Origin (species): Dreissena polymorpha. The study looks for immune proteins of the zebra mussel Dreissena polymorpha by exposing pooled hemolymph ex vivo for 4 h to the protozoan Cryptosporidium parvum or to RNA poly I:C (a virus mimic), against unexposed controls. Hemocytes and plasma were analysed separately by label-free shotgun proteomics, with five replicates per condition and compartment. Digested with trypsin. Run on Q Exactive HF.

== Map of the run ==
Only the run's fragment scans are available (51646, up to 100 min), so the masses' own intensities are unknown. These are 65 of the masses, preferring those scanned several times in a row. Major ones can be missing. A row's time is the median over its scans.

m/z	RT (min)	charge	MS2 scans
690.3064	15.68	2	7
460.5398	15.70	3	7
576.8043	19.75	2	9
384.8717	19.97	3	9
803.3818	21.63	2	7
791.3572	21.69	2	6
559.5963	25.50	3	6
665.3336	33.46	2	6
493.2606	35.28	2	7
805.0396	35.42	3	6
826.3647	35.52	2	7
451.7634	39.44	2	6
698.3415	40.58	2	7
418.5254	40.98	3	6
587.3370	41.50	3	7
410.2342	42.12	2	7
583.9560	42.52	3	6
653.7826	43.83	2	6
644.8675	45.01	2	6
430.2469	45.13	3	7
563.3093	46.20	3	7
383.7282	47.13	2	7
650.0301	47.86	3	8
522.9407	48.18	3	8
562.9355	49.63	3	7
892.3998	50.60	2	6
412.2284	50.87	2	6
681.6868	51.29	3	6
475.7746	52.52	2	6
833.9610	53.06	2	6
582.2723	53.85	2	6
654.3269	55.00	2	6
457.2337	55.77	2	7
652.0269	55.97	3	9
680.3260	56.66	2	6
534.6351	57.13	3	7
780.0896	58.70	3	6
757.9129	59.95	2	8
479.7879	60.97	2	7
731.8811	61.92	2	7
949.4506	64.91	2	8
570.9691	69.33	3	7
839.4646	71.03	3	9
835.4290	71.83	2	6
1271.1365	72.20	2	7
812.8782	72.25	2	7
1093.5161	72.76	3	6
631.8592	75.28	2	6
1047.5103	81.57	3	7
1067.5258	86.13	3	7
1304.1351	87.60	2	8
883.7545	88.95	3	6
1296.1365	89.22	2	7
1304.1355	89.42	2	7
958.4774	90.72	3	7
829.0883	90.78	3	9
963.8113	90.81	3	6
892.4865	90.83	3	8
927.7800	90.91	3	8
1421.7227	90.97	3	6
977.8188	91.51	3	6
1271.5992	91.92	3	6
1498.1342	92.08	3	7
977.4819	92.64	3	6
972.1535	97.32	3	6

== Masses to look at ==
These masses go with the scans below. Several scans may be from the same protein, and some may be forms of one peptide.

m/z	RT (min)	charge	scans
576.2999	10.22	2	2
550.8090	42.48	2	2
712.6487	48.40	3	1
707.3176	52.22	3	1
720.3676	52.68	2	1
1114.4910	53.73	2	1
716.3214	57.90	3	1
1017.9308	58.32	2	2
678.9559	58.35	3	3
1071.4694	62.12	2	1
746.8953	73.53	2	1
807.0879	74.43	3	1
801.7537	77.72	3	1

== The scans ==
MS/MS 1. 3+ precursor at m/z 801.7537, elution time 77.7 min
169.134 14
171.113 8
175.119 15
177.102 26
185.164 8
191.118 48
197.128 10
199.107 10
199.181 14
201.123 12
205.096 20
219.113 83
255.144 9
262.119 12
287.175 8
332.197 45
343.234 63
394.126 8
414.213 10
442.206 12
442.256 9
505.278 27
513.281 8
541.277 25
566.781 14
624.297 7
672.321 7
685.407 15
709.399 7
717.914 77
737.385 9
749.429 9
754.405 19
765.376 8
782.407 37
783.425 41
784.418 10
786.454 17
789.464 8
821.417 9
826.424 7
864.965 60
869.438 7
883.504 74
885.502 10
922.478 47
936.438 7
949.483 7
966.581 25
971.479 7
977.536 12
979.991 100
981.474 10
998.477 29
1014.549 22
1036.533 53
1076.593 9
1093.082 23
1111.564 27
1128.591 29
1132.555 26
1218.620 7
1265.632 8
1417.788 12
Interpretation: AFLIDDYMPNTRPGLGIGSLPR
Certainty: fairly high
Assignments: GL internal = 171.113 | y1 = 175.119 | a2 = 191.118 | SL internal = 201.123 | b2 = 219.113 | y2-NH3 = 255.144 | b3 = 332.197 | DDY internal = 394.126 | y14-NH3++ = 709.399 | y14++ = 717.914 | y15++ = 783.425 | y16++ = 864.965 | y17++ = 922.478 | y10 = 966.581 | y18-NH3++ = 971.479 | y18++ = 979.991 | y19++ = 1036.533 | y20++ = 1093.082 | y14-NH3 = 1417.788
Likely also present: GFGFIEFDDEDPVDKC(cam)NLMR (3+, m/z 802.02): b2 = 205.096 | b3 = 262.119 | y6 = 821.417 | y7 = 936.438 | y9 = 1132.555

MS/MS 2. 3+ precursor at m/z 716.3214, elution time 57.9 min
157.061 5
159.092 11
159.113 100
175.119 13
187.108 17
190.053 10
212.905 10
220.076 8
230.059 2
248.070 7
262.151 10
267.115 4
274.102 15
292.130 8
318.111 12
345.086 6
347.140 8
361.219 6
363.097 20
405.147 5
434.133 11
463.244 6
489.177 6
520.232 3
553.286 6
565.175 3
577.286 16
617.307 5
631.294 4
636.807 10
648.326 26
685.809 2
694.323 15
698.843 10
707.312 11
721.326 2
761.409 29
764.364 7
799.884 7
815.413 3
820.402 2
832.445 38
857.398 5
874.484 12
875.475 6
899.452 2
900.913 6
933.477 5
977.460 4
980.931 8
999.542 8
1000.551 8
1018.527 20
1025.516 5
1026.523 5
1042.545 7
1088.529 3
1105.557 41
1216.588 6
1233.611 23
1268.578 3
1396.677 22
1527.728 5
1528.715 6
Interpretation: SVC(cam)SDAMYQSWALANC(cam)RK
Certainty: high
Assignments: W immonium = 159.092 | a2 = 159.113 | b2 = 187.108 | C(cam)S-CO internal = 220.076 | C(cam)S-H2O internal = 230.059 | C(cam)S internal = 248.070 | SDA internal = 274.102 | YQ internal = 292.130 | DAM internal = 318.111 | C(cam)SD-H2O internal = 345.086 | b3 = 347.140 | C(cam)SD internal = 363.097 | SDAM internal = 405.147 | C(cam)SDA internal = 434.133 | y3 = 463.244 | y9++ = 553.286 | y4 = 577.286 | y10++ = 617.307 | y5-NH3 = 631.294 | y5 = 648.326 | y11++ = 698.843 | y6 = 761.409 | y12++ = 764.364 | y13++ = 799.884 | y7-NH3 = 815.413 | y7 = 832.445 | y14++ = 857.398 | y15++ = 900.913 | y16++ = 980.931 | y8 = 1018.527 | y9-NH3 = 1088.529 | y9 = 1105.557 | y10-NH3 = 1216.588 | y10 = 1233.611 | y11 = 1396.677 | y12 = 1527.728

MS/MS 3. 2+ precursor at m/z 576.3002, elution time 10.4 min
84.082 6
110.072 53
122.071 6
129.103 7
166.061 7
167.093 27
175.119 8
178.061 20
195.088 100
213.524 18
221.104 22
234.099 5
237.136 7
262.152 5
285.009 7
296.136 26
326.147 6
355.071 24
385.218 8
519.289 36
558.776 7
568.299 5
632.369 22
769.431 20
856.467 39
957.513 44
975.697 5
Interpretation: GHTSHIASVSR
Certainty: high
Assignments: H immonium = 110.072 | a2 = 167.093 | y1 = 175.119 | b2 = 195.088 | y2 = 262.152 | b3 = 296.136 | HTS internal = 326.147 | y7++ = 385.218 | y5 = 519.289 | y6 = 632.369 | y7 = 769.431 | y8 = 856.467 | y9 = 957.513

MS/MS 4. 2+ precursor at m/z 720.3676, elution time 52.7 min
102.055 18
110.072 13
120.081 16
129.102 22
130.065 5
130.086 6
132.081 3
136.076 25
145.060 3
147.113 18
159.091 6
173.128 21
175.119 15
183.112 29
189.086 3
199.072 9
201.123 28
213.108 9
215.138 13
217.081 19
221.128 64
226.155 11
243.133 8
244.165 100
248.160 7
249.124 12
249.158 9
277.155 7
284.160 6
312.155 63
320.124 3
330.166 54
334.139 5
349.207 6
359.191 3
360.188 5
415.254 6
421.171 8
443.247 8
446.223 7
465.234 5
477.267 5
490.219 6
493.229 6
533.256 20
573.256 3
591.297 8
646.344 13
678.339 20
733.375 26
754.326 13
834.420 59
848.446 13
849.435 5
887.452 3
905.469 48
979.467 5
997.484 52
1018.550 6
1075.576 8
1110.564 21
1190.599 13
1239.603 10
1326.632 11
Interpretation: ISELYTSLSSDPK
Certainty: high
Assignments: E immonium = 102.055 | y1-H2O = 129.102 | y1-NH3 = 130.086 | Y immonium = 136.076 | y1 = 147.113 | a2 = 173.128 | b2-H2O = 183.112 | TS internal = 189.086 | SE-H2O internal = 199.072 | b2 = 201.123 | EL-CO internal = 215.138 | SE internal = 217.081 | y2-H2O = 226.155 | EL internal = 243.133 | y2 = 244.165 | LY-CO internal = 249.158 | LY internal = 277.155 | b3-H2O = 312.155 | b3 = 330.166 | y3 = 359.191 | a4 = 415.254 | b4 = 443.247 | y4 = 446.223 | LYTS internal = 465.234 | SELY internal = 493.229 | y5 = 533.256 | y6 = 646.344 | y7 = 733.375 | y8 = 834.420 | y9-H2O = 979.467 | y9 = 997.484 | y10 = 1110.564 | y11 = 1239.603 | y12 = 1326.632
Likely also present: TFDGIGGLSGGGATTK (2+, m/z 719.86): y2 = 248.160 | b2 = 249.124 | y3 = 349.207 | b4 = 421.171 | y5 = 477.267 | y8 = 678.339 | y10 = 848.446 | y11 = 905.469 | y12 = 1018.550 | y13 = 1075.576 | y14 = 1190.599

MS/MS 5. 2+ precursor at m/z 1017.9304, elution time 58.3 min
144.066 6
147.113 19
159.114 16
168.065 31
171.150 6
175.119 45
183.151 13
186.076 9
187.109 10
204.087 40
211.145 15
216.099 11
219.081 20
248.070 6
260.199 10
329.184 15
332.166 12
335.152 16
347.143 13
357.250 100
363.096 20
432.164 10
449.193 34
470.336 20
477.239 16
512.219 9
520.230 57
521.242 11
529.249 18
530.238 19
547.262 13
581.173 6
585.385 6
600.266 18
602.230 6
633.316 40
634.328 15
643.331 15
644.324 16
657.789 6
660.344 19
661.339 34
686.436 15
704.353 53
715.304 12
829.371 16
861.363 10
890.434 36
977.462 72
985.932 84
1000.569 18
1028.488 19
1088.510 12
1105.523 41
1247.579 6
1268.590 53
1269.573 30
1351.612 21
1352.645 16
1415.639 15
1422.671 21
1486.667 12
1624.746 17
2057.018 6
Compared with scan 2, this peptide measures about 112.10 Da lighter. The peaks in common include that scan's b2 and b3. Shifted by that mass: that scan's y12 to 1415.639 (y11 here).
Interpretation: SVC(cam)SDAM(ox)YQSWALANC(cam)R
Certainty: high
Assignments: a2 = 159.114 | y1 = 175.119 | b2 = 187.109 | y2 = 335.152 | b3 = 347.143 | C(cam)SD internal = 363.096 | y3-NH3 = 432.164 | y3 = 449.193 | y4 = 520.230 | b6-H2O = 602.230 | y5 = 633.316 | y6 = 704.353 | y7 = 890.434 | y8 = 977.462 | prec-CH4SO++ = 985.932 | y9-NH3 = 1088.510 | y9 = 1105.523 | y10 = 1268.590 | y11 = 1415.639 | y12-CH4SO = 1422.671 | y12 = 1486.667

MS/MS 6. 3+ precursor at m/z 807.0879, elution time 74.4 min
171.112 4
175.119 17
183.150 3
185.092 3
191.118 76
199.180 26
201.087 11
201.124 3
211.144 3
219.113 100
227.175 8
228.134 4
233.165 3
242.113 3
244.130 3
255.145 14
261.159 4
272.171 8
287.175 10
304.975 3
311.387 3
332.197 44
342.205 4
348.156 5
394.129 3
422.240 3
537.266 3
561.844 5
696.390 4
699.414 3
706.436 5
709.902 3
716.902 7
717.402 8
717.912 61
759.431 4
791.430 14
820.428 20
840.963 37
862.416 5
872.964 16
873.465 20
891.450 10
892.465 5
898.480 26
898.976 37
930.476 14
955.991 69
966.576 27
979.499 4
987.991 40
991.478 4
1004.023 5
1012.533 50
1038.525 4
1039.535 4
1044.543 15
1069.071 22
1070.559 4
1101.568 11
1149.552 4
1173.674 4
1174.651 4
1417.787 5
Relative to scan 1, this peptide measures about 16.00 Da heavier. The peaks in common include scan 1's b2, b3, y1, y10 and y14++. Moved by the same mass, divided by the ion's charge: that scan's y15++ to 791.430, y16++ to 872.964, y17++ to 930.476, y18++ to 987.991, y19++ to 1044.543.
Interpretation: AFLIDDYM(ox)PNTRPGLGIGSLPR
Certainty: high
Assignments: GL internal = 171.112 | y1 = 175.119 | LP-CO internal = 183.150 | a2 = 191.118 | LI-CO internal = 199.180 | SL internal = 201.124 | LP internal = 211.144 | b2 = 219.113 | LI internal = 227.175 | y4-NH3++ = 228.134 | FL-CO internal = 233.165 | y2-NH3 = 255.145 | FL internal = 261.159 | y2 = 272.171 | b3 = 332.197 | LID internal = 342.205 | y11++ = 561.844 | y7 = 699.414 | y14++ = 717.912 | y15-CH4SO++ = 759.431 | y15++ = 791.430 | y16-CH4SO++ = 840.963 | y16++ = 872.964 | y16++ iso1 = 873.465 | y17-CH4SO++ = 898.480 | y17-CH4SO++ iso1 = 898.976 | y17++ = 930.476 | y18-CH4SO++ = 955.991 | y10 = 966.576 | y18++ = 987.991 | y19-CH4SO++ = 1012.533 | y19++ = 1044.543 | y14-NH3 = 1417.787

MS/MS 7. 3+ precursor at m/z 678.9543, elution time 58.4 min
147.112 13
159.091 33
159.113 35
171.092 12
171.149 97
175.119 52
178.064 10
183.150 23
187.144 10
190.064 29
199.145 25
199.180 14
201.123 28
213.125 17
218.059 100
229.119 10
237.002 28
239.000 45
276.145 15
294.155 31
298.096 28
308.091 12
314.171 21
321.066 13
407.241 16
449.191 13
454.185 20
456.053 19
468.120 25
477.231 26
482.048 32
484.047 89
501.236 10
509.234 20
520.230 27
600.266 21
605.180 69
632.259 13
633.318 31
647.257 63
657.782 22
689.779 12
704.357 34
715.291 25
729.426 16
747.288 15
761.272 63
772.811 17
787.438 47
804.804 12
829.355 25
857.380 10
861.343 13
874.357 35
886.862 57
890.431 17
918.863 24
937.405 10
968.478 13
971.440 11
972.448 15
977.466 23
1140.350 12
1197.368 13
The same neutral mass as scan 5, at another charge and at about the same time. Shared peaks include scan 5's y1, y3, y4, y5, y6, y7 and y8.
Interpretation: SVC(cam)SDAM(ox)YQSWALANC(cam)R
Certainty: fairly high
Assignments: W immonium = 159.091 | a2 = 159.113 | y1 = 175.119 | y3 = 449.191 | y4 = 520.230 | y5 = 633.318 | y6 = 704.357 | y7 = 890.431 | y8 = 977.466

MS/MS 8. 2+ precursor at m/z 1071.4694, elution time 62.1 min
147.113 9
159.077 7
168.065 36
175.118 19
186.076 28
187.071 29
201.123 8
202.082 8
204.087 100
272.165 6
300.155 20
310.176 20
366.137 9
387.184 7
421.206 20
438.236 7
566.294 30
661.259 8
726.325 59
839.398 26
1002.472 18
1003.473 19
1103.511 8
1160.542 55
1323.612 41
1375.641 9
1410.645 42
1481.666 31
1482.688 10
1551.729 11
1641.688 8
Interpretation: DALSNC(cam)ASYGTYIC(cam)GAQYK
Certainty: high
Assignments: y1 = 147.113 | a2 = 159.077 | b2 = 187.071 | LS internal = 201.123 | SN internal = 202.082 | a3 = 272.165 | b3 = 300.155 | y2 = 310.176 | b4 = 387.184 | y3-NH3 = 421.206 | y3 = 438.236 | y5 = 566.294 | b6 = 661.259 | y6 = 726.325 | y7 = 839.398 | y8 = 1002.472 | y8 iso1 = 1003.473 | y9 = 1103.511 | y10 = 1160.542 | y11 = 1323.612 | y12 = 1410.645 | y13 = 1481.666 | y14 = 1641.688

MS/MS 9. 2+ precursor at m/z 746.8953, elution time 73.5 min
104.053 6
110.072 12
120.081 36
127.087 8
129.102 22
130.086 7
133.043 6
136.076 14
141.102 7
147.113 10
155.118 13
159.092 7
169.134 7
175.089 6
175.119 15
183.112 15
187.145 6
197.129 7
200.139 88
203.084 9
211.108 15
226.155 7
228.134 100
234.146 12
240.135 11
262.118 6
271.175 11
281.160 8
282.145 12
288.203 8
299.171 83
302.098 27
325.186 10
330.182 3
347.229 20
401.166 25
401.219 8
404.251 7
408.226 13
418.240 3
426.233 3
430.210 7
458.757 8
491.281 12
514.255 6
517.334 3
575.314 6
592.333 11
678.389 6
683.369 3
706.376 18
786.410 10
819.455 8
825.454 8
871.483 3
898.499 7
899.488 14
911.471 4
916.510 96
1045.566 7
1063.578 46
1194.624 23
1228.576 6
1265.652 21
Interpretation: NLAMFPLNTSGSLK
Certainty: high
Assignments: M immonium = 104.053 | F immonium = 120.081 | y1-H2O = 129.102 | y1-NH3 = 130.086 | y1 = 147.113 | AM-CO internal = 175.089 | a2 = 200.139 | AM internal = 203.084 | b2-NH3 = 211.108 | b2 = 228.134 | a3 = 271.175 | b3-H2O = 281.160 | b3-NH3 = 282.145 | b3 = 299.171 | PLN internal = 325.186 | y3 = 347.229 | y4 = 404.251 | PLNT internal = 426.233 | b4 = 430.210 | y9++ = 458.757 | y5 = 491.281 | y6 = 592.333 | y7 = 706.376 | y8 = 819.455 | y9-H2O = 898.499 | y9-NH3 = 899.488 | y9 = 916.510 | y10-H2O = 1045.566 | y10 = 1063.578 | y11 = 1194.624 | y12 = 1265.652

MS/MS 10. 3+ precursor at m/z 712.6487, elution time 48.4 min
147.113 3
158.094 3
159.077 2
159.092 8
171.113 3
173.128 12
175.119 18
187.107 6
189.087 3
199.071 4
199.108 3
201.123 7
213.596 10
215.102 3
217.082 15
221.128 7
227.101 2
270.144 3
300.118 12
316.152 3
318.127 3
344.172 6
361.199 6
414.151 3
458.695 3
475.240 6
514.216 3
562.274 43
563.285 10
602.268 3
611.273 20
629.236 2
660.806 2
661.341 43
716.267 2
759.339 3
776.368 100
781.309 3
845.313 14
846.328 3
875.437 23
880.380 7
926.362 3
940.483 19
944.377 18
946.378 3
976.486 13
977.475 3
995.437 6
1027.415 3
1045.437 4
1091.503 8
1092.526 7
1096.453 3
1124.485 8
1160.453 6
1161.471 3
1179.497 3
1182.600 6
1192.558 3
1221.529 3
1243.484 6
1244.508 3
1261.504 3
Interpretation: GTM(ox)GEHSEVTDTVDVSNWR
Certainty: high
Assignments: y1-NH3 = 158.094 | b2 = 159.077 | W immonium = 159.092 | VT-CO internal = 173.128 | y1 = 175.119 | VS internal = 187.107 | SE-CO internal = 189.087 | SE-H2O internal = 199.071 | VT internal = 201.123 | VD internal = 215.102 | SE internal = 217.082 | SEV internal = 316.152 | y2-NH3 = 344.172 | y2 = 361.199 | b8-H2O++ = 414.151 | y3 = 475.240 | b10-H2O++ = 514.216 | y4 = 562.274 | b6 = 629.236 | y5 = 661.341 | b7 = 716.267 | y6-NH3 = 759.339 | y6 = 776.368 | b8-CH4SO = 781.309 | b8 = 845.313 | y7 = 875.437 | b9-CH4SO = 880.380 | b9-H2O = 926.362 | b9 = 944.377 | y8 = 976.486 | b10-H2O = 1027.415 | y9 = 1091.503 | b11-CH4SO = 1096.453 | b11 = 1160.453 | y10 = 1192.558 | b12-H2O = 1243.484 | b12 = 1261.504

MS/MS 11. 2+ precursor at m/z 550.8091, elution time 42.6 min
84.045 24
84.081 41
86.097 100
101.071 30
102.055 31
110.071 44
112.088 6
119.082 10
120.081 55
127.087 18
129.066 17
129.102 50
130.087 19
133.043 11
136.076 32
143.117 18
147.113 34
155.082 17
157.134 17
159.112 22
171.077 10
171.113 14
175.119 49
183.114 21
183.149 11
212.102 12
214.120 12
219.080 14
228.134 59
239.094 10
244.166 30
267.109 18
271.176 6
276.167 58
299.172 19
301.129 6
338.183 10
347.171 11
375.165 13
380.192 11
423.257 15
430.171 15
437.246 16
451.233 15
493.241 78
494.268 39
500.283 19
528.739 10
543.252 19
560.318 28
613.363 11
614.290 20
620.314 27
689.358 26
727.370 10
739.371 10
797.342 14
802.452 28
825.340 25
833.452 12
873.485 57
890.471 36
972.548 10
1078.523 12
Interpretation: GAVAIEHYLK
Certainty: high
Assignments: E-H2O immonium = 84.045 | K-NH3 immonium = 84.081 | L/I immonium = 86.097 | a2 = 101.071 | E immonium = 102.055 | H immonium = 110.071 | b2 = 129.066 | y1-H2O = 129.102 | y1-NH3 = 130.087 | Y immonium = 136.076 | y1 = 147.113 | b3 = 228.134 | a4 = 271.176 | b4 = 299.172 | IEH internal = 380.192 | y3 = 423.257 | EHY internal = 430.171 | y7++ = 437.246 | AIEH internal = 451.233 | IEHY internal = 543.252 | y4 = 560.318 | y5 = 689.358 | y6 = 802.452 | y7 = 873.485 | y8 = 972.548
Likely also present: LPGGYLGAQPK (2+, m/z 550.81): y2 = 244.166 | y5 = 500.283 | y6 = 613.363 | y8 = 833.452 | y9 = 890.471

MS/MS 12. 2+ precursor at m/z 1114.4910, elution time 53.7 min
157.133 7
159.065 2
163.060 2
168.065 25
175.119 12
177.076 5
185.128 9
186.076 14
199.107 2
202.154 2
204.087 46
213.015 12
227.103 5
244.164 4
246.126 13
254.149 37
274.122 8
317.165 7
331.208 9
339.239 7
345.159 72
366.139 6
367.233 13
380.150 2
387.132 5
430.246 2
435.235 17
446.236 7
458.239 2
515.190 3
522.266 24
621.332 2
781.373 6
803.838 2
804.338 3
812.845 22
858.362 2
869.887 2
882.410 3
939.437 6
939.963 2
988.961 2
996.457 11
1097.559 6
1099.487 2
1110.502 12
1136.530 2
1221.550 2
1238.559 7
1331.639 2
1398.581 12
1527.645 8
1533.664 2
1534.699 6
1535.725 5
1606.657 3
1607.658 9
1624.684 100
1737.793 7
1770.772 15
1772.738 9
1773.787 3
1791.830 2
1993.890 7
Interpretation: not identified

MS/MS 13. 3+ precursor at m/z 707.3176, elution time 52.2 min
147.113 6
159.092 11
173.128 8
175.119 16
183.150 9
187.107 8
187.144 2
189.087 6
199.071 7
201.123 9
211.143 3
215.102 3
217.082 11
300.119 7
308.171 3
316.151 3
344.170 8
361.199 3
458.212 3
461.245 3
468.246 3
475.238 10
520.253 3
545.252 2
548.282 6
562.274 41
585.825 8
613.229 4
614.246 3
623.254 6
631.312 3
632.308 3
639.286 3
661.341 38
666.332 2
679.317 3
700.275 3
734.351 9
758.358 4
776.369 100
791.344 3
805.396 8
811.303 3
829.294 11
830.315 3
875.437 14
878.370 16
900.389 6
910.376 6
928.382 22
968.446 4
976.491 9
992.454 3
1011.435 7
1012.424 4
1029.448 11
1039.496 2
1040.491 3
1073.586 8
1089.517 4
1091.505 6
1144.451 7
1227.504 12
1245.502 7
Relative to scan 10, this peptide measures about 15.99 Da lighter. Shared peaks include scan 10's y2, y3, y4, y5, y6, y7, y8 and y9. Moved by the same mass: scan 10's b6 to 613.229, b7 to 700.275, b9 to 928.382, b11 to 1144.451, b12 to 1245.502.
Interpretation: GTMGEHSEVTDTVDVSNWR
Certainty: high
Assignments: W immonium = 159.092 | VT-CO internal = 173.128 | y1 = 175.119 | VS internal = 187.107 | SE-CO internal = 189.087 | SE-H2O internal = 199.071 | VT internal = 201.123 | VD internal = 215.102 | SE internal = 217.082 | SEV internal = 316.151 | y2-NH3 = 344.170 | y2 = 361.199 | y3-NH3 = 458.212 | y3 = 475.238 | y4-NH3 = 545.252 | y4 = 562.274 | b6 = 613.229 | b12-H2O++ = 614.246 | b12++ = 623.254 | y5 = 661.341 | b7 = 700.275 | y6-H2O = 758.358 | y6 = 776.369 | b8-H2O = 811.303 | y7 = 875.437 | a9 = 900.389 | b9-H2O = 910.376 | b9 = 928.382 | y8 = 976.491 | b10-H2O = 1011.435 | b10 = 1029.448 | y9 = 1091.505 | b11 = 1144.451 | b12-H2O = 1227.504 | b12 = 1245.502

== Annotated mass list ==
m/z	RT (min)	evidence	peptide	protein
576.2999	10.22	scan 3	GHTSHIASVSR	Uncharacterized protein (A0A9D4N5A3)
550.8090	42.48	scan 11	GAVAIEHYLK	Arginine kinase (A0A9D4KTA2)
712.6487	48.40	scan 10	GTM(ox)GEHSEVTDTVDVSNWR	Arginine kinase (A0A9D4KTA2)
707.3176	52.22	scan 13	GTMGEHSEVTDTVDVSNWR	Arginine kinase (A0A9D4KTA2)
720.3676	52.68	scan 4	ISELYTSLSSDPK	Uncharacterized protein (A0A9D4N5A3)
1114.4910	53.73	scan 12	not assigned	-
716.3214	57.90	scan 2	SVC(cam)SDAMYQSWALANC(cam)RK	Uncharacterized protein (A0A9D4EAB5)
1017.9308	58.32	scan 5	SVC(cam)SDAM(ox)YQSWALANC(cam)R	Uncharacterized protein (A0A9D4EAB5)
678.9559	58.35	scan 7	SVC(cam)SDAM(ox)YQSWALANC(cam)R	Uncharacterized protein (A0A9D4EAB5)
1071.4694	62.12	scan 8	DALSNC(cam)ASYGTYIC(cam)GAQYK	Uncharacterized protein (A0A9D4EAB5)
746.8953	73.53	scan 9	NLAMFPLNTSGSLK	Arginine kinase (A0A9D4KTA2)
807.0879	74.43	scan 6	AFLIDDYM(ox)PNTRPGLGIGSLPR	Uncharacterized protein (A0A9D4N5A3)
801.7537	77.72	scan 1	AFLIDDYMPNTRPGLGIGSLPR	Uncharacterized protein (A0A9D4N5A3)

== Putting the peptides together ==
- Scans 1, 3, 4 and 6: 3 peptides of Uncharacterized protein (DPMN_012308, A0A9D4N5A3). These scans cover residues 186-196, 253-274 and 326-338 of its 451 residues.
- Scans 2, 5, 7 and 8: 3 peptides of Uncharacterized protein (DPMN_176533, A0A9D4EAB5). These scans cover residues 38-56 and 100-117 of its 387 residues.
- Scans 9, 10, 11 and 13: 3 peptides of Arginine kinase (DPMN_086967, A0A9D4KTA2). These scans cover residues 159-172, 283-292 and 354-372 of its 401 residues.